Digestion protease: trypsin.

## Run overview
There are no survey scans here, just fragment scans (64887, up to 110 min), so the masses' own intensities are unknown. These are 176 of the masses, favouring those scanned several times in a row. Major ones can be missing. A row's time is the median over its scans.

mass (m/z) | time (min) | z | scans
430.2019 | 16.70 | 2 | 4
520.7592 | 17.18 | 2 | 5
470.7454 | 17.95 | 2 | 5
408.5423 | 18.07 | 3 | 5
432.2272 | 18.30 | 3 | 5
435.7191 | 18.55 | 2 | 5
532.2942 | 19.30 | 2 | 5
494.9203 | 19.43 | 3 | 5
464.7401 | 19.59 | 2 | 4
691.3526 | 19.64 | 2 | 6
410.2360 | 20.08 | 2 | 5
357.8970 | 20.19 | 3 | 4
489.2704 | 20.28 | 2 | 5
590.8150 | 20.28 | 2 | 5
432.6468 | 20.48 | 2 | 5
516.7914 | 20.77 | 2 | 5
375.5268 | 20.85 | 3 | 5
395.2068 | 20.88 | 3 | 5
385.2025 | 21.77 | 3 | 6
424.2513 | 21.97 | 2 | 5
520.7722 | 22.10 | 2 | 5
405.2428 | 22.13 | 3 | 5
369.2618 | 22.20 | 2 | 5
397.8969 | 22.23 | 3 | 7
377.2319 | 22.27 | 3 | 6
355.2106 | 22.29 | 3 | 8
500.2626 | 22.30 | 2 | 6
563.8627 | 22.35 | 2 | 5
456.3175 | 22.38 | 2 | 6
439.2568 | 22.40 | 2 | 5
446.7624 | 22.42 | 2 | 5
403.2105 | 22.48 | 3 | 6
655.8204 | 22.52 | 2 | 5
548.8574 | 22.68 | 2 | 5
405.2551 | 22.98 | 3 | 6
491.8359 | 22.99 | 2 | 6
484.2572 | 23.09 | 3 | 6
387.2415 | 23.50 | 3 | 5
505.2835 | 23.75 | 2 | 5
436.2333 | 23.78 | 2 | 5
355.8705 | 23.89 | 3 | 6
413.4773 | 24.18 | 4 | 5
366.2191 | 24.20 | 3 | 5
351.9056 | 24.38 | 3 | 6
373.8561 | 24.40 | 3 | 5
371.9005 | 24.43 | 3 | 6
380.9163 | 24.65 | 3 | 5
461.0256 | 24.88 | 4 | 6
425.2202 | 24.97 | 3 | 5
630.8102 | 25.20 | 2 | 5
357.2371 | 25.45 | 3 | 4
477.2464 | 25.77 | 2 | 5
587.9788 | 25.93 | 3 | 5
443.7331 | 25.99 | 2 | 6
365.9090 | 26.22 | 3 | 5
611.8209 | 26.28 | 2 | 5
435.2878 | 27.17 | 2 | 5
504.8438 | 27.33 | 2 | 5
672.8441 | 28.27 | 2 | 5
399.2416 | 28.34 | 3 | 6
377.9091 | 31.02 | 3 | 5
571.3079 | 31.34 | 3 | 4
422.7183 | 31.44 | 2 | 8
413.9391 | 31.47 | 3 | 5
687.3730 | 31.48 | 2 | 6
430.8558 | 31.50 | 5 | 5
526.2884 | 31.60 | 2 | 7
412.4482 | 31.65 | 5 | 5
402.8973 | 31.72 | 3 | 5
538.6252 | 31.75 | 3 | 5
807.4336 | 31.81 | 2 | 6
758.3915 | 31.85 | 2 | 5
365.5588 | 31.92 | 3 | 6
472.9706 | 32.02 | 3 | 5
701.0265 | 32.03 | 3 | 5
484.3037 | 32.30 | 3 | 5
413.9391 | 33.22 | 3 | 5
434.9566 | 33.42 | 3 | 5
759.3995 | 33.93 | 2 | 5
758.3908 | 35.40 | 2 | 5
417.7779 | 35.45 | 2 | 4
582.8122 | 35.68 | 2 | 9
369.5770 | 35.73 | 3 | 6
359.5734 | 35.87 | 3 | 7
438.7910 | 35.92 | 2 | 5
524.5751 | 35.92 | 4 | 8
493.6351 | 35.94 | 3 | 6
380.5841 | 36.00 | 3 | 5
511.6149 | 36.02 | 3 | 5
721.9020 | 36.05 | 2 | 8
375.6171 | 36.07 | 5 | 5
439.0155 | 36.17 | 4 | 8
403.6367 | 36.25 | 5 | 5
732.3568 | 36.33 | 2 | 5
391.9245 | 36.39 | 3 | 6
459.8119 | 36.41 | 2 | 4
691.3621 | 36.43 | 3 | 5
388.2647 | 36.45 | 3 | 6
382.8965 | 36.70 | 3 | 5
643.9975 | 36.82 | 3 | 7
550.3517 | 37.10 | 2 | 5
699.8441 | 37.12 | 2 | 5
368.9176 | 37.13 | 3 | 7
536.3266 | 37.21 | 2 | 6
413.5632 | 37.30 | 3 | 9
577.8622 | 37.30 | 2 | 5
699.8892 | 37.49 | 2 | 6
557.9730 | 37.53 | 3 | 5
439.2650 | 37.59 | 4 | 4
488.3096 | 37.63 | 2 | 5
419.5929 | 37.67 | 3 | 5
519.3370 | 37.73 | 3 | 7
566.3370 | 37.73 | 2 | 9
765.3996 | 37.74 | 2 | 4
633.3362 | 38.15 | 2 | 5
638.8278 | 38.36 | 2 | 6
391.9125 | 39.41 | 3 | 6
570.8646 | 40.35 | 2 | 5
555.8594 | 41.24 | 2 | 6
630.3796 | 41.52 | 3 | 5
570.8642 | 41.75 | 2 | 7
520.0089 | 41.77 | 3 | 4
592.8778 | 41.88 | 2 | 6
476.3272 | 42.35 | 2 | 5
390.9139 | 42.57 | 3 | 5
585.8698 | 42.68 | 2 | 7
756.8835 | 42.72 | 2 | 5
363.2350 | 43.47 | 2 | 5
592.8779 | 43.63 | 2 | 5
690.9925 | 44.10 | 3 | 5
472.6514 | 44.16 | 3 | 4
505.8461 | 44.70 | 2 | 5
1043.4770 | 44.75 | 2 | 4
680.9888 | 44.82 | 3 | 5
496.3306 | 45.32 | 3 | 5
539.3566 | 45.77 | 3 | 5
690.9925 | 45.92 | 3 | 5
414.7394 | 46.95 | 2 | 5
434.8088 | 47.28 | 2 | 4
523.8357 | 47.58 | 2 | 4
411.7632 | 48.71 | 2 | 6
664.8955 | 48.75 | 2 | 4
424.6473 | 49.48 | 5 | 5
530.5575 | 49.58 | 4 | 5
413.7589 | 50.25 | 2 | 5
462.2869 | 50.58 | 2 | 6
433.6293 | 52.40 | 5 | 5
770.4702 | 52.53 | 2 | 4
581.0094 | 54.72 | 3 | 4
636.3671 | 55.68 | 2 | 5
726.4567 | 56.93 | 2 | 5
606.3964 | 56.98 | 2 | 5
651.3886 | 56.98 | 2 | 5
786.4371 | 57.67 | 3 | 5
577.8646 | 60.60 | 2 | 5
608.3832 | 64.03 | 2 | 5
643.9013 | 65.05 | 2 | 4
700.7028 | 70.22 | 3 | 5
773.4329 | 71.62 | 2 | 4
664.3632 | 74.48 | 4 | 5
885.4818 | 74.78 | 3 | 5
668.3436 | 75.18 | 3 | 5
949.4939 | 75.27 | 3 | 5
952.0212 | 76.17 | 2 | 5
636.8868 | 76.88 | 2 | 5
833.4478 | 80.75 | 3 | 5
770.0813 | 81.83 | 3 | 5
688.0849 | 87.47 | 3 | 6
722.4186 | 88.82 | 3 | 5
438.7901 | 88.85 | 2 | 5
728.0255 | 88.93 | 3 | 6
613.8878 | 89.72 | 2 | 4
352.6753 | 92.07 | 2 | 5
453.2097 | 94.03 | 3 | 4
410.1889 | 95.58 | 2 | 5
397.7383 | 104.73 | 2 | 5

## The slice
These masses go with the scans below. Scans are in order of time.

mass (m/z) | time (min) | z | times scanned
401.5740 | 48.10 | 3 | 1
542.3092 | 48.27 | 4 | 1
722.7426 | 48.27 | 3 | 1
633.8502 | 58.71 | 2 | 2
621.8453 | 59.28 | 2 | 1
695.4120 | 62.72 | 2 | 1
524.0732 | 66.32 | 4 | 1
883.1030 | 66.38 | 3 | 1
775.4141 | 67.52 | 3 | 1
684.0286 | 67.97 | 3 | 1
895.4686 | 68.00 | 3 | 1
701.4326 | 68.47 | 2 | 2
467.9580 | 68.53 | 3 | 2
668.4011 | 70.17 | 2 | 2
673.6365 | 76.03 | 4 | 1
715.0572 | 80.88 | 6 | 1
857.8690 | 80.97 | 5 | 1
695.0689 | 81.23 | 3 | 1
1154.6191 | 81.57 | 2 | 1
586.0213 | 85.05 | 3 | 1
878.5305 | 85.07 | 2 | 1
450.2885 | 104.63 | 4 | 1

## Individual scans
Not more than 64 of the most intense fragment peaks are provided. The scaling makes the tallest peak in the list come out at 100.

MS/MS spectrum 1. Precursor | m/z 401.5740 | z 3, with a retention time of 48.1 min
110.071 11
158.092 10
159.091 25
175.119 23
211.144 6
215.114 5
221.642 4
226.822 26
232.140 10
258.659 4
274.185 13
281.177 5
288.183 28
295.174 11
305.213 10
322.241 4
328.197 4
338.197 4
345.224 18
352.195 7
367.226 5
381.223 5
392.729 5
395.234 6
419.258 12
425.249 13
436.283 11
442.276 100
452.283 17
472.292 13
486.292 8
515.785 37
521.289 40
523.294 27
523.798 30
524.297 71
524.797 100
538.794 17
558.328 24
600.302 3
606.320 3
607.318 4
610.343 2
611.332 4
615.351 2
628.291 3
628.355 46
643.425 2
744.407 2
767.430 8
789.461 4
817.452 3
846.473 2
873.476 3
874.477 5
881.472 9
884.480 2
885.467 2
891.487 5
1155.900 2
Potential peptides: {"(tmtpro)-NRWPLGR": "99%"}
Ion assignments:
110.071 11 ?
158.092 10 y1-NH3
159.091 25 W immonium
175.119 23 y1
211.144 6 PL internal
215.114 5 y2-NH3
221.642 4 y4^2
226.822 26 ?
232.140 10 y2
258.659 4 ?
274.185 13 ?
281.177 5 ?
288.183 28 b2^2
295.174 11 ?
305.213 10 tag ion
322.241 4 ?
328.197 4 y3-NH3
338.197 4 ?
345.224 18 y3
352.195 7 ?
367.226 5 ?
381.223 5 b3^2
392.729 5 y6^2
395.234 6 ?
419.258 12 b1
425.249 13 y4-NH3
436.283 11 ?
442.276 100 y4
452.283 17 ?
472.292 13 ?
486.292 8 b5^2
515.785 37 ?
521.289 40 ?
523.294 27 ?
523.798 30 ?
524.297 71 ?
524.797 100 ?
538.794 17 ?
558.328 24 b2-NH3
600.302 3 ?
606.320 3 ?
607.318 4 ?
610.343 2 ?
611.332 4 y5-NH3
615.351 2 ?
628.291 3 ?
628.355 46 y5
643.425 2 ?
744.407 2 b3-NH3
767.430 8 y6-NH3
789.461 4 ?
817.452 3 ?
846.473 2 ?
873.476 3 ?
874.477 5 ?
881.472 9 ?
884.480 2 ?
885.467 2 ?
891.487 5 ?
1155.900 2 ?

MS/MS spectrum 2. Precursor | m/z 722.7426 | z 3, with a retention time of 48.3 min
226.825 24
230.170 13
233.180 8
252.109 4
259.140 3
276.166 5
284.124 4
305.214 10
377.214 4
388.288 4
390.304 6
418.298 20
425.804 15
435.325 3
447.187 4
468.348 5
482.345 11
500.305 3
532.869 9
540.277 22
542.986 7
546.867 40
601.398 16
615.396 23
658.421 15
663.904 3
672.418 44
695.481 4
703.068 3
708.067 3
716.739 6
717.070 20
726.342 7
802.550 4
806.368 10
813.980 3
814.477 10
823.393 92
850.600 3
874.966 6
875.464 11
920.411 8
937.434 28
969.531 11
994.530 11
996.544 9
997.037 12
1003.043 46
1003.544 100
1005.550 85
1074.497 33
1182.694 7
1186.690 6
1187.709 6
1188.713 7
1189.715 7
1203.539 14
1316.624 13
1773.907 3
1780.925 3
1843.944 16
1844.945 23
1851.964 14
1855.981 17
Potential peptides: {"(tmtpro)-LK(tmtpro)LEHNPGEYTTR": "99%"}
Ion assignments:
226.825 24 ?
230.170 13 ?
233.180 8 ?
252.109 4 HN internal
259.140 3 y2-NH3
276.166 5 y2
284.124 4 PGE internal
305.214 10 tag ion
377.214 4 y3
388.288 4 ?
390.304 6 a1
418.298 20 b1
425.804 15 b2^2
435.325 3 ?
447.187 4 PGEY internal
468.348 5 ?
482.345 11 b3^2
500.305 3 ?
532.869 9 ?
540.277 22 y4
542.986 7 ?
546.867 40 b4^2
601.398 16 ?
615.396 23 b5^2
658.421 15 ?
663.904 3 b6-NH3^2
672.418 44 b6^2
695.481 4 ?
703.068 3 ?
708.067 3 ?
716.739 6 p-H2O^3
717.070 20 p-NH3^3
726.342 7 y6
802.550 4 ?
806.368 10 y7-NH3
813.980 3 b9^2
814.477 10 ?
823.393 92 y7
850.600 3 b2
874.966 6 y12^2
875.464 11 y12^2 isotope
920.411 8 y8-NH3
937.434 28 y8
969.531 11 ?
994.530 11 ?
996.544 9 ?
997.037 12 ?
1003.043 46 ?
1003.544 100 ?
1005.550 85 ?
1074.497 33 y9
1182.694 7 ?
1186.690 6 ?
1187.709 6 ?
1188.713 7 ?
1189.715 7 ?
1203.539 14 y10
1316.624 13 y11
1773.907 3 ?
1780.925 3 ?
1843.944 16 ?
1844.945 23 ?
1851.964 14 ?
1855.981 17 ?

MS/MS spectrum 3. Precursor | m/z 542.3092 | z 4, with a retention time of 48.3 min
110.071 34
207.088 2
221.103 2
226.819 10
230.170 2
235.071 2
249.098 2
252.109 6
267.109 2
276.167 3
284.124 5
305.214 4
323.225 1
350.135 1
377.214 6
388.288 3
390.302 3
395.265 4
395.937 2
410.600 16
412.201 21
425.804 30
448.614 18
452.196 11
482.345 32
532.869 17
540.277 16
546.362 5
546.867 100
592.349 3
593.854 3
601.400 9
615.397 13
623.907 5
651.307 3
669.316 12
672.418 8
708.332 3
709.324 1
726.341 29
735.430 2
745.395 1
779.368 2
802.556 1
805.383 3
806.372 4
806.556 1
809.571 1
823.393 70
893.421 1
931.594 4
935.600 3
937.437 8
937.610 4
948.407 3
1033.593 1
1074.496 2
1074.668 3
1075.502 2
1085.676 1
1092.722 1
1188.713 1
Same neutral mass as scan 2, at another charge and at about the same time. Recurring here: scan 2's b6^2, y2, y3, y4, y6, y7, y8 and y9.
Potential peptides: {"(tmtpro)-LK(tmtpro)LEHNPGEYTTR": "99%"}
Ion assignments:
110.071 34 H immonium
207.088 2 ?
221.103 2 ?
226.819 10 ?
230.170 2 ?
235.071 2 ?
249.098 2 EH-H2O internal
252.109 6 HN internal
267.109 2 EH internal
276.167 3 y2
284.124 5 PGE internal
305.214 4 tag ion
323.225 1 ?
350.135 1 GEY internal
377.214 6 y3
388.288 3 ?
390.302 3 a1
395.265 4 ?
395.937 2 ?
410.600 16 b5^3
412.201 21 y7^2
425.804 30 b2^2
448.614 18 b6^3
452.196 11 ?
482.345 32 b3^2
532.869 17 ?
540.277 16 y4
546.362 5 ?
546.867 100 b4^2
592.349 3 ?
593.854 3 ?
601.400 9 ?
615.397 13 b5^2
623.907 5 ?
651.307 3 y5-H2O
669.316 12 y5
672.418 8 b6^2
708.332 3 y6-H2O
709.324 1 ?
726.341 29 y6
735.430 2 ?
745.395 1 ?
779.368 2 ?
802.556 1 ?
805.383 3 y7-H2O
806.372 4 y7-NH3
806.556 1 ?
809.571 1 ?
823.393 70 y7
893.421 1 ?
931.594 4 ?
935.600 3 ?
937.437 8 y8
937.610 4 ?
948.407 3 ?
1033.593 1 ?
1074.496 2 y9
1074.668 3 ?
1075.502 2 y9 isotope
1085.676 1 ?
1092.722 1 b4
1188.713 1 ?

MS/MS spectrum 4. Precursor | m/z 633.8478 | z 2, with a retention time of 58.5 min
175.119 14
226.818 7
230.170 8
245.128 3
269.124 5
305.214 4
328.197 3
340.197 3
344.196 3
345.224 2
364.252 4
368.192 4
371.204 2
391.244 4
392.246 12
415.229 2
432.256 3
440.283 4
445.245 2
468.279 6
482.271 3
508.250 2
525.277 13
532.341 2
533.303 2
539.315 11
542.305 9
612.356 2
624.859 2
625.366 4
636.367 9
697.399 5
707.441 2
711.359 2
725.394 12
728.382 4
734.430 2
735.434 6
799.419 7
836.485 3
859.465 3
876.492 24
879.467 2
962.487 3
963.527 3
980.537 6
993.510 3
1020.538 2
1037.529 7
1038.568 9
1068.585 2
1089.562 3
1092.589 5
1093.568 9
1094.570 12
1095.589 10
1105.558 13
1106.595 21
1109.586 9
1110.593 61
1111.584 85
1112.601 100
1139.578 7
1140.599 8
Potential peptides: {"(tmtpro)-YAWPGNVR": "99%"}
Ion assignments:
175.119 14 y1
226.818 7 ?
230.170 8 ?
245.128 3 ?
269.124 5 ?
305.214 4 tag ion
328.197 3 ?
340.197 3 ?
344.196 3 ?
345.224 2 ?
364.252 4 ?
368.192 4 ?
371.204 2 y3-NH3
391.244 4 ?
392.246 12 ?
415.229 2 ?
432.256 3 ?
440.283 4 a1
445.245 2 ?
468.279 6 b1
482.271 3 ?
508.250 2 ?
525.277 13 y5-NH3
532.341 2 ?
533.303 2 ?
539.315 11 b2
542.305 9 y5
612.356 2 ?
624.859 2 ?
625.366 4 ?
636.367 9 ?
697.399 5 a3
707.441 2 ?
711.359 2 y6-NH3
725.394 12 b3
728.382 4 y6
734.430 2 ?
735.434 6 ?
799.419 7 y7
836.485 3 ?
859.465 3 ?
876.492 24 ?
879.467 2 b5
962.487 3 ?
963.527 3 ?
980.537 6 ?
993.510 3 b6
1020.538 2 ?
1037.529 7 ?
1038.568 9 ?
1068.585 2 ?
1089.562 3 ?
1092.589 5 b7
1093.568 9 ?
1094.570 12 ?
1095.589 10 ?
1105.558 13 ?
1106.595 21 ?
1109.586 9 ?
1110.593 61 ?
1111.584 85 ?
1112.601 100 ?
1139.578 7 ?
1140.599 8 ?
Probable second peptide in the scan: (tmtpro)-SPFVTSGIR (2+, m/z 634.37): y3 345.224, y4 432.256, y5 533.303, b3 636.367, b4 735.434, b5 836.485, y8 876.492, b7 980.537

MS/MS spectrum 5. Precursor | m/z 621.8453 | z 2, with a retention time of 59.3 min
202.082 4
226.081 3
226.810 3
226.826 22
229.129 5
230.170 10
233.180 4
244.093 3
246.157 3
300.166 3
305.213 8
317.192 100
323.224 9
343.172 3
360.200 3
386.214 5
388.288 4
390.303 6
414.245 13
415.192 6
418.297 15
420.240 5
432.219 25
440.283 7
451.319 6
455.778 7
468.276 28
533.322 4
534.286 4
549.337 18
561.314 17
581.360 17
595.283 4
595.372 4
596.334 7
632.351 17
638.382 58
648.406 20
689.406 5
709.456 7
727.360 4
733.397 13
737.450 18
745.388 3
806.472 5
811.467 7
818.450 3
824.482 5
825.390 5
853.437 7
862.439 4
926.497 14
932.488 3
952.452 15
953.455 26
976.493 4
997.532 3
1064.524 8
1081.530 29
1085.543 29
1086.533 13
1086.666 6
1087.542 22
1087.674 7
Potential peptides: {"(tmtpro)-LMVYN(deam)AAR": "99%"}
Ion assignments:
202.082 4 ?
226.081 3 ?
226.810 3 ?
226.826 22 ?
229.129 5 y2-NH3
230.170 10 ?
233.180 4 ?
244.093 3 ?
246.157 3 y2
300.166 3 y3-NH3
305.213 8 tag ion
317.192 100 y3
323.224 9 ?
343.172 3 ?
360.200 3 ?
386.214 5 ?
388.288 4 ?
390.303 6 a1
414.245 13 ?
415.192 6 y4-NH3
418.297 15 b1
420.240 5 ?
432.219 25 y4
440.283 7 ?
451.319 6 ?
455.778 7 ?
468.276 28 ?
533.322 4 ?
534.286 4 ?
549.337 18 b2
561.314 17 ?
581.360 17 ?
595.283 4 y5
595.372 4 ?
596.334 7 ?
632.351 17 ?
638.382 58 ?
648.406 20 b3
689.406 5 ?
709.456 7 ?
727.360 4 ?
733.397 13 ?
737.450 18 ?
745.388 3 ?
806.472 5 ?
811.467 7 b4
818.450 3 ?
824.482 5 ?
825.390 5 y7
853.437 7 ?
862.439 4 ?
926.497 14 b5
932.488 3 ?
952.452 15 ?
953.455 26 ?
976.493 4 ?
997.532 3 b6
1064.524 8 ?
1081.530 29 ?
1085.543 29 ?
1086.533 13 ?
1086.666 6 ?
1087.542 22 ?
1087.674 7 ?

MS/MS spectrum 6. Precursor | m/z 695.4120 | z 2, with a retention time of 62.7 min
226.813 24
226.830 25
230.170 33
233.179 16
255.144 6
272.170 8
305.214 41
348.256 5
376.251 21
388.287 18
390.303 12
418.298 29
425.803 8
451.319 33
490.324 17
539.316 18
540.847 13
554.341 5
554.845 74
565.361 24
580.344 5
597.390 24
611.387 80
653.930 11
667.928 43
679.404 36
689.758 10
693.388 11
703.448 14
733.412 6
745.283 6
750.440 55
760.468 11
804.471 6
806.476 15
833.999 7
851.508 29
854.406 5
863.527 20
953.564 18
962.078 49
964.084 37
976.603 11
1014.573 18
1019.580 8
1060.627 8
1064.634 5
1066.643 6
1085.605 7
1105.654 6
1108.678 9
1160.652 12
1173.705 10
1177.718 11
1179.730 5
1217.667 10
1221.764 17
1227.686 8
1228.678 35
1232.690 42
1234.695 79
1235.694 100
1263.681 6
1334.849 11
Potential peptides: {"(tmtpro)-AYPGLVNVPR": "90%"}
Ion assignments:
226.813 24 ?
226.830 25 ?
230.170 33 ?
233.179 16 ?
255.144 6 y2-NH3
272.170 8 y2
305.214 41 tag ion
348.256 5 a1
376.251 21 b1
388.287 18 ?
390.303 12 ?
418.298 29 ?
425.803 8 ?
451.319 33 ?
490.324 17 ?
539.316 18 b2
540.847 13 ?
554.341 5 ?
554.845 74 ?
565.361 24 ?
580.344 5 ?
597.390 24 ?
611.387 80 ?
653.930 11 ?
667.928 43 ?
679.404 36 ?
689.758 10 ?
693.388 11 b4
703.448 14 ?
733.412 6 ?
745.283 6 ?
750.440 55 ?
760.468 11 ?
804.471 6 ?
806.476 15 b5
833.999 7 ?
851.508 29 y8
854.406 5 ?
863.527 20 ?
953.564 18 ?
962.078 49 ?
964.084 37 ?
976.603 11 ?
1014.573 18 y9
1019.580 8 b7
1060.627 8 ?
1064.634 5 ?
1066.643 6 ?
1085.605 7 ?
1105.654 6 ?
1108.678 9 ?
1160.652 12 ?
1173.705 10 ?
1177.718 11 ?
1179.730 5 ?
1217.667 10 ?
1221.764 17 ?
1227.686 8 ?
1228.678 35 ?
1232.690 42 ?
1234.695 79 ?
1235.694 100 ?
1263.681 6 ?
1334.849 11 ?
Probable second peptide in the scan: (tmtpro)-IK(tmtpro)EELIANNK(tmtpro) (3+, m/z 695.43): y1 451.319, y2 565.361, y3 679.404, y4 750.440, y5 863.527, y7 1105.654, b4 1108.678, b5 1221.764, y8 1234.695, b6 1334.849

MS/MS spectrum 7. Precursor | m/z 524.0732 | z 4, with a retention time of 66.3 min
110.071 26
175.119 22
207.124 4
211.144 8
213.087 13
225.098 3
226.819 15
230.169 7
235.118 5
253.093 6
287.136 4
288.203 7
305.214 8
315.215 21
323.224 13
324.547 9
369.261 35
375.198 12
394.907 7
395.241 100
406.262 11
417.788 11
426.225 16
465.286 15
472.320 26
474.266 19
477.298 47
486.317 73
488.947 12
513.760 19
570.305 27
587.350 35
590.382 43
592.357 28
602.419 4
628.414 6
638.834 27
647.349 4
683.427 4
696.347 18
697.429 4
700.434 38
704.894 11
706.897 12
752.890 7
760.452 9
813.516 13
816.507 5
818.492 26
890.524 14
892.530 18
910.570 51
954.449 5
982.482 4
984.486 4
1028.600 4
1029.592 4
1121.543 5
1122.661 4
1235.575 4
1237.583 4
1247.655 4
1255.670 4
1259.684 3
Potential peptides: {"(tmtpro)-K(tmtpro)PHPDPLLLVAER": "99%"}
Ion assignments:
110.071 26 H immonium
175.119 22 y1
207.124 4 PH-CO internal
211.144 8 PL internal
213.087 13 PD internal
225.098 3 ?
226.819 15 ?
230.169 7 ?
235.118 5 PH internal
253.093 6 ?
287.136 4 y2-NH3
288.203 7 ?
305.214 8 tag ion
315.215 21 ?
323.224 13 ?
324.547 9 b3^3
369.261 35 b1^2
375.198 12 y3
394.907 7 ?
395.241 100 b5^3
406.262 11 ?
417.788 11 b2^2
426.225 16 ?
465.286 15 b7^3
472.320 26 ?
474.266 19 y4
477.298 47 ?
486.317 73 b3^2
488.947 12 ?
513.760 19 ?
570.305 27 ?
587.350 35 y5
590.382 43 ?
592.357 28 b5^2
602.419 4 ?
628.414 6 ?
638.834 27 ?
647.349 4 ?
683.427 4 ?
696.347 18 ?
697.429 4 b7^2
700.434 38 y6
704.894 11 ?
706.897 12 ?
752.890 7 ?
760.452 9 ?
813.516 13 y7
816.507 5 ?
818.492 26 ?
890.524 14 ?
892.530 18 ?
910.570 51 y8
954.449 5 ?
982.482 4 ?
984.486 4 ?
1028.600 4 ?
1029.592 4 ?
1121.543 5 ?
1122.661 4 ?
1235.575 4 ?
1237.583 4 ?
1247.655 4 ?
1255.670 4 ?
1259.684 3 ?

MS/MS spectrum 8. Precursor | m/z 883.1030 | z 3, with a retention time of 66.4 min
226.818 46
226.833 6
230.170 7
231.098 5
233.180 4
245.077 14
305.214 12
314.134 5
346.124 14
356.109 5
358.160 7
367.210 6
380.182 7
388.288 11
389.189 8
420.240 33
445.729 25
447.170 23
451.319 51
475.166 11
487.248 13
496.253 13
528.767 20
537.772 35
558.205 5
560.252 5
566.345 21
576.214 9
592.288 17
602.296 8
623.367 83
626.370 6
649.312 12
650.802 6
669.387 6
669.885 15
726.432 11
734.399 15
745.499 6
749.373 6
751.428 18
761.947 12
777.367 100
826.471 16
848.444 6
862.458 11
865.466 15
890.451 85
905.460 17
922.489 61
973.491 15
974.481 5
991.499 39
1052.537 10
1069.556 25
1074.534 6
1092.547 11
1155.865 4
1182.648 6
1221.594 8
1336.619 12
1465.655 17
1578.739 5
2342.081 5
Potential peptides: {"(tmtpro)-N(deam)GDGQITTEDELFGNQGDK(tmtpro)": "99%"}
Ion assignments:
226.818 46 ?
226.833 6 ?
230.170 7 ?
231.098 5 TE internal
233.180 4 ?
245.077 14 ED internal
305.214 12 tag ion
314.134 5 ?
346.124 14 TED internal
356.109 5 ?
358.160 7 DEL internal
367.210 6 y4-H2O^2
380.182 7 ?
388.288 11 ?
389.189 8 ?
420.240 33 b1
445.729 25 ?
447.170 23 TTED internal
451.319 51 y1
475.166 11 TEDE internal
487.248 13 ?
496.253 13 ?
528.767 20 ?
537.772 35 ?
558.205 5 ?
560.252 5 ?
566.345 21 y2
576.214 9 ?
592.288 17 b3
602.296 8 ?
623.367 83 y3
626.370 6 ?
649.312 12 b4
650.802 6 ?
669.387 6 ?
669.885 15 ?
726.432 11 ?
734.399 15 y4-NH3
745.499 6 ?
749.373 6 a5
751.428 18 y4
761.947 12 ?
777.367 100 b5
826.471 16 ?
848.444 6 y5-NH3
862.458 11 a6
865.466 15 y5
890.451 85 b6
905.460 17 y6-NH3
922.489 61 y6
973.491 15 b7-H2O
974.481 5 b7-NH3
991.499 39 b7
1052.537 10 y7-NH3
1069.556 25 y7
1074.534 6 b8-H2O
1092.547 11 b8
1155.865 4 ?
1182.648 6 y8
1221.594 8 b9
1336.619 12 b10
1465.655 17 b11
1578.739 5 b12
2342.081 5 ?

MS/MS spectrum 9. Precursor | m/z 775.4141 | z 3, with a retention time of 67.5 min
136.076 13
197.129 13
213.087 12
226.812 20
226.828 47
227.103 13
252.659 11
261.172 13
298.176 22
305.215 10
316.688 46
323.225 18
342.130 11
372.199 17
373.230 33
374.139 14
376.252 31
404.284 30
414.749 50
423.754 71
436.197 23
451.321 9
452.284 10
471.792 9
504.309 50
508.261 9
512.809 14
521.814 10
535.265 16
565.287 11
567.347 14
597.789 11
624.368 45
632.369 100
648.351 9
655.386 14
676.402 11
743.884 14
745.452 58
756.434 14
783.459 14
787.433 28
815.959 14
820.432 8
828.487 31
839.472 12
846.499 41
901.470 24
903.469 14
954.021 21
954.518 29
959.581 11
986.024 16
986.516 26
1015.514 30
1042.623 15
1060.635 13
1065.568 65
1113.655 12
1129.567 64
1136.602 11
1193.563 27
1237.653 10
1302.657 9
Potential peptides: {"(tmtpro)-AQQLTLTAPEM(ox)TALVGGM(ox)R": "99%"}
Ion assignments:
136.076 13 ?
197.129 13 ?
213.087 12 ?
226.812 20 ?
226.828 47 ?
227.103 13 ?
252.659 11 ?
261.172 13 ?
298.176 22 ?
305.215 10 tag ion
316.688 46 ?
323.225 18 ?
342.130 11 ?
372.199 17 y4-CH4SO
373.230 33 ?
374.139 14 PEM(ox) internal
376.252 31 b1
404.284 30 ?
414.749 50 ?
423.754 71 ?
436.197 23 y4
451.321 9 ?
452.284 10 ?
471.792 9 ?
504.309 50 b2
508.261 9 ?
512.809 14 ?
521.814 10 ?
535.265 16 y5
565.287 11 ?
567.347 14 ?
597.789 11 ?
624.368 45 ?
632.369 100 b3
648.351 9 y6
655.386 14 y7-CH4SO
676.402 11 ?
743.884 14 ?
745.452 58 b4
756.434 14 y8-CH4SO
783.459 14 ?
787.433 28 ?
815.959 14 ?
820.432 8 y8
828.487 31 b5-H2O
839.472 12 ?
846.499 41 b5
901.470 24 ?
903.469 14 y9-CH4SO
954.021 21 ?
954.518 29 ?
959.581 11 b6
986.024 16 ?
986.516 26 ?
1015.514 30 ?
1042.623 15 b7-H2O
1060.635 13 b7
1065.568 65 ?
1113.655 12 b8-H2O
1129.567 64 y11-CH4SO
1136.602 11 ?
1193.563 27 y11
1237.653 10 ?
1302.657 9 ?

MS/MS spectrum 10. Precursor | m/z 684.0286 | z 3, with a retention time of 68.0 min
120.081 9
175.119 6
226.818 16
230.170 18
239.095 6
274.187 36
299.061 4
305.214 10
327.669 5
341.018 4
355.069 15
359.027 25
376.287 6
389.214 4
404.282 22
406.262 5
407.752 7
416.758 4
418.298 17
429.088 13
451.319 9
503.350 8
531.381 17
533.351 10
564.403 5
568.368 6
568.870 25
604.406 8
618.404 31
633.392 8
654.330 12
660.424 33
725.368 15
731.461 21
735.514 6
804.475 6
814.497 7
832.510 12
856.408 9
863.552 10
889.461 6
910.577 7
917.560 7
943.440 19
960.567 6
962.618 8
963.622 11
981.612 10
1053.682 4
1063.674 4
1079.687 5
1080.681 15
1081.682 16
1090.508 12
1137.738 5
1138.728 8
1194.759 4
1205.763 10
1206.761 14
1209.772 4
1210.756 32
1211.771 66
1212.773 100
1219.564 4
Potential peptides: {"(tmtpro)-LIEATQFSMAHQDVR": "99%"}
Ion assignments:
120.081 9 F immonium
175.119 6 y1
226.818 16 ?
230.170 18 ?
239.095 6 ?
274.187 36 y2
299.061 4 ?
305.214 10 tag ion
327.669 5 y5^2
341.018 4 ?
355.069 15 ?
359.027 25 ?
376.287 6 ?
389.214 4 y3
404.282 22 ?
406.262 5 ?
407.752 7 ?
416.758 4 ?
418.298 17 b1
429.088 13 ?
451.319 9 ?
503.350 8 ?
531.381 17 b2
533.351 10 ?
564.403 5 ?
568.368 6 ?
568.870 25 ?
604.406 8 ?
618.404 31 ?
633.392 8 ?
654.330 12 y5
660.424 33 b3
725.368 15 y6
731.461 21 b4
735.514 6 ?
804.475 6 ?
814.497 7 b5-H2O
832.510 12 b5
856.408 9 y7
863.552 10 ?
889.461 6 ?
910.577 7 ?
917.560 7 ?
943.440 19 y8
960.567 6 b6
962.618 8 ?
963.622 11 ?
981.612 10 ?
1053.682 4 ?
1063.674 4 ?
1079.687 5 ?
1080.681 15 ?
1081.682 16 ?
1090.508 12 y9
1137.738 5 ?
1138.728 8 ?
1194.759 4 ?
1205.763 10 ?
1206.761 14 ?
1209.772 4 ?
1210.756 32 ?
1211.771 66 ?
1212.773 100 ?
1219.564 4 ?

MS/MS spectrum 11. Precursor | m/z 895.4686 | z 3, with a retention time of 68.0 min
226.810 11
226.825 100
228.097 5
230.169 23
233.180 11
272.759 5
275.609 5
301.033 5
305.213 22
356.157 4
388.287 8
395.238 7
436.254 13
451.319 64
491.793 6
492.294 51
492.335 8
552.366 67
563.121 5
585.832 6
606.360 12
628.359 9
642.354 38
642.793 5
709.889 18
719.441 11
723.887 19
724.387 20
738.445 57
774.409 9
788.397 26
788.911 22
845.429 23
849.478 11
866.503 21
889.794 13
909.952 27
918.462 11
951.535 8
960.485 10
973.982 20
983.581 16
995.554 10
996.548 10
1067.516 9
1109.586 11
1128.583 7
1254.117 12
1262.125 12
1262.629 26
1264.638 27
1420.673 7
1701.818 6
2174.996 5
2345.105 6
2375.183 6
Potential peptides: {"(tmtpro)-MK(tmtpro)DWNYENEQWTK(tmtpro)": "99%"}
Ion assignments:
226.810 11 ?
226.825 100 ?
228.097 5 ?
230.169 23 ?
233.180 11 ?
272.759 5 ?
275.609 5 ?
301.033 5 ?
305.213 22 tag ion
356.157 4 ?
388.287 8 ?
395.238 7 ?
436.254 13 b1
451.319 64 y1
491.793 6 ?
492.294 51 b3^2
492.335 8 ?
552.366 67 y2
563.121 5 ?
585.832 6 ?
606.360 12 ?
628.359 9 ?
642.354 38 b5^2
642.793 5 ?
709.889 18 ?
719.441 11 ?
723.887 19 b6^2
724.387 20 b6^2 isotope
738.445 57 y3
774.409 9 ?
788.397 26 ?
788.911 22 ?
845.429 23 b8^2
849.478 11 y4-NH3
866.503 21 y4
889.794 13 p-NH3^3
909.952 27 b9^2
918.462 11 ?
951.535 8 ?
960.485 10 ?
973.982 20 b10^2
983.581 16 b3
995.554 10 y5
996.548 10 ?
1067.516 9 ?
1109.586 11 y6
1128.583 7 ?
1254.117 12 ?
1262.125 12 ?
1262.629 26 ?
1264.638 27 ?
1420.673 7 ?
1701.818 6 y10
2174.996 5 ?
2345.105 6 ?
2375.183 6 ?

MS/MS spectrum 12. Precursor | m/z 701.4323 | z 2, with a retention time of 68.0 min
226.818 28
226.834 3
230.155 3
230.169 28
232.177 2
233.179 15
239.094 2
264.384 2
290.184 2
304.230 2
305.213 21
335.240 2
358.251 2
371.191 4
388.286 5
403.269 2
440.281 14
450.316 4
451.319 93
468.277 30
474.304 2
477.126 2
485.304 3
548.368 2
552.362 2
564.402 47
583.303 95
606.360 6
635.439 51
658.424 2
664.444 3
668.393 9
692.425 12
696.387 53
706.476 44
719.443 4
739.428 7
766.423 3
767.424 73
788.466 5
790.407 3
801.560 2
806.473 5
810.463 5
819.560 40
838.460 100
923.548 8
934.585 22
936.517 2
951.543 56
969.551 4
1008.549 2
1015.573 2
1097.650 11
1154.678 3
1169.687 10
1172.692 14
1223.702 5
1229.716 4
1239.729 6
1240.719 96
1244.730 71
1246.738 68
Potential peptides: {"(tmtpro)-YDLAAIK(tmtpro)": "99%"}
Ion assignments:
226.818 28 ?
226.834 3 ?
230.155 3 ?
230.169 28 ?
232.177 2 ?
233.179 15 ?
239.094 2 ?
264.384 2 ?
290.184 2 ?
304.230 2 ?
305.213 21 tag ion
335.240 2 ?
358.251 2 ?
371.191 4 DLAA internal
388.286 5 ?
403.269 2 ?
440.281 14 a1
450.316 4 ?
451.319 93 y1
468.277 30 b1
474.304 2 ?
477.126 2 ?
485.304 3 ?
548.368 2 ?
552.362 2 ?
564.402 47 y2
583.303 95 b2
606.360 6 ?
635.439 51 y3
658.424 2 ?
664.444 3 ?
668.393 9 a3
692.425 12 p-H2O^2
696.387 53 b3
706.476 44 y4
719.443 4 ?
739.428 7 a4
766.423 3 ?
767.424 73 b4
788.466 5 ?
790.407 3 ?
801.560 2 ?
806.473 5 ?
810.463 5 a5
819.560 40 y5
838.460 100 b5
923.548 8 a6
934.585 22 y6
936.517 2 ?
951.543 56 b6
969.551 4 ?
1008.549 2 ?
1015.573 2 ?
1097.650 11 ?
1154.678 3 ?
1169.687 10 ?
1172.692 14 ?
1223.702 5 ?
1229.716 4 ?
1239.729 6 ?
1240.719 96 ?
1244.730 71 ?
1246.738 68 ?

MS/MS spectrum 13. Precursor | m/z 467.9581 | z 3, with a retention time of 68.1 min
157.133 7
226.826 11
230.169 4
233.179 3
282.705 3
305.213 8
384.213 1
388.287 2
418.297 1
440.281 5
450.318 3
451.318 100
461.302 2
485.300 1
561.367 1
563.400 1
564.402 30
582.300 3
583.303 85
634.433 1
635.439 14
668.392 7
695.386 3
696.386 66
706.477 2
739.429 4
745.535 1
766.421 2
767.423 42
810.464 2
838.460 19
Same neutral mass as scan 12, at another charge and at about the same time. Shared peaks include scan 12's b2, b3, b4, b5, y1, y2, y3 and y4.
Potential peptides: {"(tmtpro)-YDLAAIK(tmtpro)": "99%"}
Ion assignments:
157.133 7 ?
226.826 11 ?
230.169 4 ?
233.179 3 ?
282.705 3 y2^2
305.213 8 tag ion
384.213 1 ?
388.287 2 ?
418.297 1 ?
440.281 5 a1
450.318 3 ?
451.318 100 y1
461.302 2 ?
485.300 1 ?
561.367 1 ?
563.400 1 ?
564.402 30 y2
582.300 3 ?
583.303 85 b2
634.433 1 ?
635.439 14 y3
668.392 7 a3
695.386 3 ?
696.386 66 b3
706.477 2 y4
739.429 4 a4
745.535 1 ?
766.421 2 ?
767.423 42 b4
810.464 2 a5
838.460 19 b5

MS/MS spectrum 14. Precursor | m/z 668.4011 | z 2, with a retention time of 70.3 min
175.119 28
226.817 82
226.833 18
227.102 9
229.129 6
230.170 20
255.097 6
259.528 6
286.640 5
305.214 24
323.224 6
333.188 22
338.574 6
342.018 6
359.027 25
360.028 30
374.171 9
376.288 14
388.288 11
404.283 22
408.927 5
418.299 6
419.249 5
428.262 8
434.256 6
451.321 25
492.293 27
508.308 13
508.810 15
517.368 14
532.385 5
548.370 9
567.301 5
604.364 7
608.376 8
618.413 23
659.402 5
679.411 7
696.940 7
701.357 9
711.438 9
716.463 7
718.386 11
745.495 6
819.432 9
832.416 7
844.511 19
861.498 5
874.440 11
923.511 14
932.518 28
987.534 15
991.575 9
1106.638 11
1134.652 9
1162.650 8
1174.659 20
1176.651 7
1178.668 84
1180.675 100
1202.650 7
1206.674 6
Potential peptides: {"(tmtpro)-VLTPEFVAR": "99%"}
Ion assignments:
175.119 28 y1
226.817 82 ?
226.833 18 ?
227.102 9 ?
229.129 6 y2-NH3
230.170 20 ?
255.097 6 ?
259.528 6 ?
286.640 5 ?
305.214 24 tag ion
323.224 6 ?
333.188 22 ?
338.574 6 ?
342.018 6 ?
359.027 25 ?
360.028 30 ?
374.171 9 PEF internal
376.288 14 a1
388.288 11 ?
404.283 22 b1
408.927 5 ?
418.299 6 ?
419.249 5 ?
428.262 8 ?
434.256 6 ?
451.321 25 ?
492.293 27 y4
508.308 13 ?
508.810 15 ?
517.368 14 b2
532.385 5 ?
548.370 9 ?
567.301 5 ?
604.364 7 ?
608.376 8 ?
618.413 23 b3
659.402 5 p-H2O^2
679.411 7 ?
696.940 7 ?
701.357 9 y6-NH3
711.438 9 ?
716.463 7 ?
718.386 11 y6
745.495 6 ?
819.432 9 y7
832.416 7 ?
844.511 19 b5
861.498 5 ?
874.440 11 ?
923.511 14 ?
932.518 28 y8
987.534 15 ?
991.575 9 b6
1106.638 11 ?
1134.652 9 ?
1162.650 8 ?
1174.659 20 ?
1176.651 7 ?
1178.668 84 ?
1180.675 100 ?
1202.650 7 ?
1206.674 6 ?

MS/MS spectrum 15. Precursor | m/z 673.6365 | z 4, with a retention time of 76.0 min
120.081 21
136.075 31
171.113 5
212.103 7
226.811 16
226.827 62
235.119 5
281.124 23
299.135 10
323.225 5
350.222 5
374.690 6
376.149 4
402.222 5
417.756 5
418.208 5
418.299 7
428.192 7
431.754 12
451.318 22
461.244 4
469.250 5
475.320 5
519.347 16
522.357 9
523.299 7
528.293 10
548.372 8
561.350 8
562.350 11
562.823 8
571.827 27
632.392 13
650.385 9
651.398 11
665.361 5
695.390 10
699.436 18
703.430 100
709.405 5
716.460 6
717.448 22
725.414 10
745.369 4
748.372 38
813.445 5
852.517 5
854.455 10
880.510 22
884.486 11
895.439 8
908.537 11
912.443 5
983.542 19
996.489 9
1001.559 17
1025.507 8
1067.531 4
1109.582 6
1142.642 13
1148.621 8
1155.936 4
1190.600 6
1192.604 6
Potential peptides: {"(tmtpro)-LTPTYLGESIAVPHGTVEAK(tmtpro)": "99%"}
Ion assignments:
120.081 21 ?
136.075 31 Y immonium
171.113 5 ?
212.103 7 ?
226.811 16 ?
226.827 62 ?
235.119 5 ?
281.124 23 ?
299.135 10 ?
323.225 5 ?
350.222 5 ?
374.690 6 ?
376.149 4 ?
402.222 5 ?
417.756 5 ?
418.208 5 ?
418.299 7 b1
428.192 7 ?
431.754 12 ?
451.318 22 y1
461.244 4 ?
469.250 5 ?
475.320 5 ?
519.347 16 b2
522.357 9 y2
523.299 7 y7^2
528.293 10 ?
548.372 8 ?
561.350 8 ?
562.350 11 ?
562.823 8 y8-H2O^2
571.827 27 y8^2
632.392 13 ?
650.385 9 ?
651.398 11 y3
665.361 5 ?
695.390 10 ?
699.436 18 b4-H2O
703.430 100 ?
709.405 5 ?
716.460 6 ?
717.448 22 b4
725.414 10 ?
745.369 4 ?
748.372 38 ?
813.445 5 ?
852.517 5 a5
854.455 10 ?
880.510 22 b5
884.486 11 ?
895.439 8 ?
908.537 11 y6
912.443 5 ?
983.542 19 ?
996.489 9 ?
1001.559 17 ?
1025.507 8 ?
1067.531 4 ?
1109.582 6 ?
1142.642 13 y8
1148.621 8 ?
1155.936 4 ?
1190.600 6 ?
1192.604 6 ?

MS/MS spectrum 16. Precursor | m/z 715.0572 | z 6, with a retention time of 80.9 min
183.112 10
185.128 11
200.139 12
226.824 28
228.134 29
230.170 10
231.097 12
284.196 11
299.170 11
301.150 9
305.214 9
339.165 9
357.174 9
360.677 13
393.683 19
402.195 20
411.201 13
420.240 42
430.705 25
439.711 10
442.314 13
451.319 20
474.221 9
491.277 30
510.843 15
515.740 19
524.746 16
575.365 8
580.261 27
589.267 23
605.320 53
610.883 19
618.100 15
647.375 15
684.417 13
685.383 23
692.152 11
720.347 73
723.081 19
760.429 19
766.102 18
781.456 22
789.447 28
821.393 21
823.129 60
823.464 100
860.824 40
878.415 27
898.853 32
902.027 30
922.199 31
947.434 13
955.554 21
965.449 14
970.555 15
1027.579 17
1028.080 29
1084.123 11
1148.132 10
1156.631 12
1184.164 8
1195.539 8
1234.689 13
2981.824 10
Potential peptides: {"(tmtpro)-DANDTGSTEVQVALLTAQINHLQGHFAEHK(tmtpro)K(tmtpro)": "99%"}
Ion assignments:
183.112 10 ?
185.128 11 AL internal
200.139 12 VQ-CO internal
226.824 28 ?
228.134 29 VQ internal
230.170 10 ?
231.097 12 TE internal
284.196 11 VAL internal
299.170 11 QVA internal
301.150 9 TAQ internal
305.214 9 tag ion
339.165 9 EVQ-H2O internal
357.174 9 EVQ internal
360.677 13 ?
393.683 19 ?
402.195 20 ?
411.201 13 ?
420.240 42 b1
430.705 25 ?
439.711 10 ?
442.314 13 y2^2
451.319 20 y1
474.221 9 ?
491.277 30 b2
510.843 15 y3^2
515.740 19 ?
524.746 16 ?
575.365 8 y4^2
580.261 27 ?
589.267 23 ?
605.320 53 b3
610.883 19 y5^2
618.100 15 ?
647.375 15 y11^3
684.417 13 y6^2
685.383 23 y12^3
692.152 11 ?
720.347 73 b4
723.081 19 y13^3
760.429 19 ?
766.102 18 ?
781.456 22 y8^2
789.447 28 y15^3
821.393 21 b5
823.129 60 y16^3
823.464 100 y16^3 isotope
860.824 40 y17^3
878.415 27 b6
898.853 32 ?
902.027 30 y10^2
922.199 31 y19^3
947.434 13 b7-H2O
955.554 21 ?
965.449 14 b7
970.555 15 y11^2
1027.579 17 y12^2
1028.080 29 y12^2 isotope
1084.123 11 y13^2
1148.132 10 ?
1156.631 12 ?
1184.164 8 ?
1195.539 8 b9
1234.689 13 ?
2981.824 10 ?

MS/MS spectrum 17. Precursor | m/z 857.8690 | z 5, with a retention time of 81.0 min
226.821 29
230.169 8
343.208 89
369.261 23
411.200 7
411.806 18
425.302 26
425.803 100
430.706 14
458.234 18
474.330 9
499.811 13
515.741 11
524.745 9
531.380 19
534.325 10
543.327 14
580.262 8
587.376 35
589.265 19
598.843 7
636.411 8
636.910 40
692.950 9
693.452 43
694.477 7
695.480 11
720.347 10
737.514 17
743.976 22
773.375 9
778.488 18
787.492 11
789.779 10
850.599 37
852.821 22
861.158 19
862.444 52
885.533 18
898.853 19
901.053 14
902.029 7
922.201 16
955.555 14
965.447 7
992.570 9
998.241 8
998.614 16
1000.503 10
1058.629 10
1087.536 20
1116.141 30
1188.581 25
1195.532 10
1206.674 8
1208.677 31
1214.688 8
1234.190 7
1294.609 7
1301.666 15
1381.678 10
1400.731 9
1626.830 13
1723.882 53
The same neutral mass as scan 16, at another charge and at about the same time. Shared peaks include scan 16's b4, b7, b9, y10^2 and y19^3.
Potential peptides: {"(tmtpro)-DANDTGSTEVQVALLTAQINHLQGHFAEHK(tmtpro)K(tmtpro)": "60%"}
Ion assignments:
226.821 29 ?
230.169 8 ?
343.208 89 ?
369.261 23 ?
411.200 7 ?
411.806 18 ?
425.302 26 ?
425.803 100 ?
430.706 14 ?
458.234 18 ?
474.330 9 ?
499.811 13 ?
515.741 11 ?
524.745 9 ?
531.380 19 ?
534.325 10 ?
543.327 14 ?
580.262 8 ?
587.376 35 ?
589.265 19 ?
598.843 7 ?
636.411 8 ?
636.910 40 ?
692.950 9 ?
693.452 43 ?
694.477 7 ?
695.480 11 ?
720.347 10 b4
737.514 17 ?
743.976 22 ?
773.375 9 ?
778.488 18 ?
787.492 11 ?
789.779 10 ?
850.599 37 ?
852.821 22 ?
861.158 19 ?
862.444 52 ?
885.533 18 ?
898.853 19 ?
901.053 14 ?
902.029 7 y10^2
922.201 16 y19^3
955.555 14 ?
965.447 7 b7
992.570 9 ?
998.241 8 ?
998.614 16 ?
1000.503 10 ?
1058.629 10 ?
1087.536 20 ?
1116.141 30 ?
1188.581 25 ?
1195.532 10 b9
1206.674 8 ?
1208.677 31 ?
1214.688 8 ?
1234.190 7 y16^2
1294.609 7 b10
1301.666 15 ?
1381.678 10 ?
1400.731 9 ?
1626.830 13 ?
1723.882 53 ?
Probable second peptide in the scan: (tmtpro)-K(tmtpro)IPPEVLTSLNSIDDPAR (3+, m/z 858.50): y3 343.208, y4 458.234, y7 773.375, b2 850.599, y9 1000.503, y10 1087.536, y11 1188.581, y12 1301.666, y13 1400.731, y15 1626.830, y16 1723.882

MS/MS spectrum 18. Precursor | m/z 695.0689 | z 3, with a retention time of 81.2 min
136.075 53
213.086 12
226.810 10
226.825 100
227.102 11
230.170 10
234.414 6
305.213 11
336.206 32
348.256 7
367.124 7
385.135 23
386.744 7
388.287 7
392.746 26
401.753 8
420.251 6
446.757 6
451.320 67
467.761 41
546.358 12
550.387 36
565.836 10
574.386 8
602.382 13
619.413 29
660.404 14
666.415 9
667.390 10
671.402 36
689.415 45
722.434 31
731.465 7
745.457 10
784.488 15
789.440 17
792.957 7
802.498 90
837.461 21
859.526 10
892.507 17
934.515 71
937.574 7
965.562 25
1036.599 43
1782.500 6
Potential peptides: {"(tmtpro)-PSLSLYAIPDGDVK(tmtpro)": "99%"}
Ion assignments:
136.075 53 Y immonium
213.086 12 PD internal
226.810 10 ?
226.825 100 ?
227.102 11 ?
230.170 10 ?
234.414 6 ?
305.213 11 tag ion
336.206 32 ?
348.256 7 ?
367.124 7 ?
385.135 23 PDGD internal
386.744 7 ?
388.287 7 ?
392.746 26 ?
401.753 8 ?
420.251 6 ?
446.757 6 ?
451.320 67 y1
467.761 41 y6^2
546.358 12 ?
550.387 36 y2
565.836 10 ?
574.386 8 a3
602.382 13 b3
619.413 29 ?
660.404 14 ?
666.415 9 ?
667.390 10 ?
671.402 36 b4-H2O
689.415 45 b4
722.434 31 y4
731.465 7 ?
745.457 10 ?
784.488 15 b5-H2O
789.440 17 y12-NH3^2
792.957 7 ?
802.498 90 b5
837.461 21 y5
859.526 10 ?
892.507 17 ?
934.515 71 y6
937.574 7 ?
965.562 25 b6
1036.599 43 b7
1782.500 6 ?

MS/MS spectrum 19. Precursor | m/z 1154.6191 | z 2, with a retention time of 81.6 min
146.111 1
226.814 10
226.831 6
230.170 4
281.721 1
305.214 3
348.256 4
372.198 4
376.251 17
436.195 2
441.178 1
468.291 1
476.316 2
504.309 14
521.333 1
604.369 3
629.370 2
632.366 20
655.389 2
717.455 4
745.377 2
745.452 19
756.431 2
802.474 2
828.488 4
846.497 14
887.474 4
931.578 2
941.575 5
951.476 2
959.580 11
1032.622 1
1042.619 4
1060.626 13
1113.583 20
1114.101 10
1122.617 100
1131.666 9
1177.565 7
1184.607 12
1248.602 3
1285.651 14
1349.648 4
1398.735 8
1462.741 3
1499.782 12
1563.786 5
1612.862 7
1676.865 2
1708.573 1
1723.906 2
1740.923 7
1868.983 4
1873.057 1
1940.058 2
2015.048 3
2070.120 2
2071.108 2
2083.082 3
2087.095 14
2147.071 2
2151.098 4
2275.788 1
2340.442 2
Against scan 9, this peptide measures about 16.00 Da lighter. The peaks in common include scan 9's b1, b2, b3, b4, b5, b6, b7 and y4. Shifted by that mass: that scan's y11 to 1177.565.
Potential peptides: {"(tmtpro)-AQQLTLTAPEMTALVGGM(ox)R": "98%"}
Ion assignments:
146.111 1 ?
226.814 10 ?
226.831 6 ?
230.170 4 ?
281.721 1 ?
305.214 3 tag ion
348.256 4 a1
372.198 4 y4-CH4SO
376.251 17 b1
436.195 2 y4
441.178 1 ?
468.291 1 ?
476.316 2 a2
504.309 14 b2
521.333 1 ?
604.369 3 a3
629.370 2 ?
632.366 20 b3
655.389 2 y7-CH4SO
717.455 4 a4
745.377 2 ?
745.452 19 b4
756.431 2 y8-CH4SO
802.474 2 ?
828.488 4 b5-H2O
846.497 14 b5
887.474 4 y9-CH4SO
931.578 2 ?
941.575 5 b6-H2O
951.476 2 y9
959.580 11 b6
1032.622 1 ?
1042.619 4 b7-H2O
1060.626 13 b7
1113.583 20 ?
1114.101 10 ?
1122.617 100 p-CH4SO^2
1131.666 9 b8
1177.565 7 y11
1184.607 12 y12-CH4SO
1248.602 3 y12
1285.651 14 y13-CH4SO
1349.648 4 y13
1398.735 8 y14-CH4SO
1462.741 3 y14
1499.782 12 y15-CH4SO
1563.786 5 y15
1612.862 7 y16-CH4SO
1676.865 2 y16
1708.573 1 ?
1723.906 2 ?
1740.923 7 y17-CH4SO
1868.983 4 y18-CH4SO
1873.057 1 ?
1940.058 2 ?
2015.048 3 ?
2070.120 2 b18-CH4SO
2071.108 2 b18-CH4SO isotope
2083.082 3 ?
2087.095 14 ?
2147.071 2 ?
2151.098 4 ?
2275.788 1 ?
2340.442 2 ?

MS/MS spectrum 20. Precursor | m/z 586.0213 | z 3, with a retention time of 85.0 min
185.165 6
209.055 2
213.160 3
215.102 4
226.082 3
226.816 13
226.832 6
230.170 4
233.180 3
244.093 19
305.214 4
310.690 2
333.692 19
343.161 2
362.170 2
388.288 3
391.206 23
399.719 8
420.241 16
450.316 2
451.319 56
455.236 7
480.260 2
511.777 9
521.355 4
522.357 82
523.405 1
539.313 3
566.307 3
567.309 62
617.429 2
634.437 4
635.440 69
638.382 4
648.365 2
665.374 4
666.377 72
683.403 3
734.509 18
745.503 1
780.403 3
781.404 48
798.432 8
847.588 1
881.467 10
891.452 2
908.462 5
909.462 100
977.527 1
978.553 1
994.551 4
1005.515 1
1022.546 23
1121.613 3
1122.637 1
Potential peptides: {"(tmtpro)-DFVDQLVLAK(tmtpro)": "99%"}
Ion assignments:
185.165 6 LV-CO internal
209.055 2 ?
213.160 3 LV internal
215.102 4 VD internal
226.082 3 ?
226.816 13 ?
226.832 6 ?
230.170 4 ?
233.180 3 ?
244.093 19 DQ internal
305.214 4 tag ion
310.690 2 ?
333.692 19 ?
343.161 2 VDQ internal
362.170 2 FVD internal
388.288 3 ?
391.206 23 ?
399.719 8 ?
420.241 16 b1
450.316 2 ?
451.319 56 y1
455.236 7 ?
480.260 2 ?
511.777 9 ?
521.355 4 ?
522.357 82 y2
523.405 1 ?
539.313 3 a2
566.307 3 ?
567.309 62 b2
617.429 2 y3-H2O
634.437 4 ?
635.440 69 y3
638.382 4 a3
648.365 2 b3-H2O
665.374 4 ?
666.377 72 b3
683.403 3 ?
734.509 18 y4
745.503 1 ?
780.403 3 ?
781.404 48 b4
798.432 8 ?
847.588 1 y5
881.467 10 a5
891.452 2 b5-H2O
908.462 5 ?
909.462 100 b5
977.527 1 ?
978.553 1 ?
994.551 4 a6
1005.515 1 b6-NH3
1022.546 23 b6
1121.613 3 b7
1122.637 1 ?

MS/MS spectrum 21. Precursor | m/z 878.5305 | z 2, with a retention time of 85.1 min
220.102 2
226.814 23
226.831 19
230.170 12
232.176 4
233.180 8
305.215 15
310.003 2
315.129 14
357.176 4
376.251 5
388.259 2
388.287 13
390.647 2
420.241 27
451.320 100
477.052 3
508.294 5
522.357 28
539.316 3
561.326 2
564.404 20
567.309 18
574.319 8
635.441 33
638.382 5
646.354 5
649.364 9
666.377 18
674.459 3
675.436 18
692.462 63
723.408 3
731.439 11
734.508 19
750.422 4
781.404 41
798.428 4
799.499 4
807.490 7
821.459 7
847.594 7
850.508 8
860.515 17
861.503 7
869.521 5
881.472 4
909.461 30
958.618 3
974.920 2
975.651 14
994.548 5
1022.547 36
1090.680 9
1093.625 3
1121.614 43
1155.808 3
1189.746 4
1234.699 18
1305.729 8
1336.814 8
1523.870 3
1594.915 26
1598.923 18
Same neutral mass as scan 20, at another charge and at about the same time. Recurring here: that scan's b5, b6, b7, y1, y2, y3, y4 and y5.
Potential peptides: {"(tmtpro)-DFVDQLVLAK(tmtpro)": "99%"}
Ion assignments:
220.102 2 ?
226.814 23 ?
226.831 19 ?
230.170 12 ?
232.176 4 ?
233.180 8 ?
305.215 15 tag ion
310.003 2 ?
315.129 14 ?
357.176 4 DQL internal
376.251 5 ?
388.259 2 ?
388.287 13 ?
390.647 2 ?
420.241 27 b1
451.320 100 y1
477.052 3 ?
508.294 5 ?
522.357 28 y2
539.316 3 a2
561.326 2 ?
564.404 20 ?
567.309 18 b2
574.319 8 ?
635.441 33 y3
638.382 5 a3
646.354 5 ?
649.364 9 ?
666.377 18 b3
674.459 3 ?
675.436 18 ?
692.462 63 ?
723.408 3 ?
731.439 11 ?
734.508 19 y4
750.422 4 ?
781.404 41 b4
798.428 4 ?
799.499 4 ?
807.490 7 ?
821.459 7 ?
847.594 7 y5
850.508 8 ?
860.515 17 ?
861.503 7 ?
869.521 5 p-H2O^2
881.472 4 a5
909.461 30 b5
958.618 3 y6-NH3
974.920 2 ?
975.651 14 y6
994.548 5 a6
1022.547 36 b6
1090.680 9 y7
1093.625 3 a7
1121.614 43 b7
1155.808 3 ?
1189.746 4 y8
1234.699 18 b8
1305.729 8 b9
1336.814 8 y9
1523.870 3 ?
1594.915 26 ?
1598.923 18 ?

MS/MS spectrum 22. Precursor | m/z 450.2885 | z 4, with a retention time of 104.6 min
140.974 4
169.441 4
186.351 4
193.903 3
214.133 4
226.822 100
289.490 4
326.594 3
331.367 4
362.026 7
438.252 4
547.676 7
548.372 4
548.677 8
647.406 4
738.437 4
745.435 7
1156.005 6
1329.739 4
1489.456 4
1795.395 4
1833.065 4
Potential peptides: no peptide assigned

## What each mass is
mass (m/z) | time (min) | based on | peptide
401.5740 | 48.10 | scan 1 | (tmtpro)-NRWPLGR
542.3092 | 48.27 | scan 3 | (tmtpro)-LK(tmtpro)LEHNPGEYTTR
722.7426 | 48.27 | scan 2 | (tmtpro)-LK(tmtpro)LEHNPGEYTTR
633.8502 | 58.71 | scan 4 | (tmtpro)-YAWPGNVR
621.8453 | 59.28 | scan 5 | (tmtpro)-LMVYN(deam)AAR
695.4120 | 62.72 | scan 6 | (tmtpro)-AYPGLVNVPR
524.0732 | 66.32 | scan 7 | (tmtpro)-K(tmtpro)PHPDPLLLVAER
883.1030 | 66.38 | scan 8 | (tmtpro)-N(deam)GDGQITTEDELFGNQGDK(tmtpro)
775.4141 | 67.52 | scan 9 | (tmtpro)-AQQLTLTAPEM(ox)TALVGGM(ox)R
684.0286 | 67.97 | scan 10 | (tmtpro)-LIEATQFSMAHQDVR
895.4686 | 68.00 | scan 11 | (tmtpro)-MK(tmtpro)DWNYENEQWTK(tmtpro)
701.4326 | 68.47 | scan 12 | (tmtpro)-YDLAAIK(tmtpro)
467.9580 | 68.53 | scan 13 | (tmtpro)-YDLAAIK(tmtpro)
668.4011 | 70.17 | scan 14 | (tmtpro)-VLTPEFVAR
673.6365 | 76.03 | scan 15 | (tmtpro)-LTPTYLGESIAVPHGTVEAK(tmtpro)
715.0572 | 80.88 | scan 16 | (tmtpro)-DANDTGSTEVQVALLTAQINHLQGHFAEHK(tmtpro)K(tmtpro)
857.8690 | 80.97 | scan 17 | (tmtpro)-DANDTGSTEVQVALLTAQINHLQGHFAEHK(tmtpro)K(tmtpro) (uncertain)
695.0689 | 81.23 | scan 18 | (tmtpro)-PSLSLYAIPDGDVK(tmtpro)
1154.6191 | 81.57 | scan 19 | (tmtpro)-AQQLTLTAPEMTALVGGM(ox)R
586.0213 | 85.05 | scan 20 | (tmtpro)-DFVDQLVLAK(tmtpro)
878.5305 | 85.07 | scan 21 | (tmtpro)-DFVDQLVLAK(tmtpro)
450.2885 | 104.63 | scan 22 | unlabelled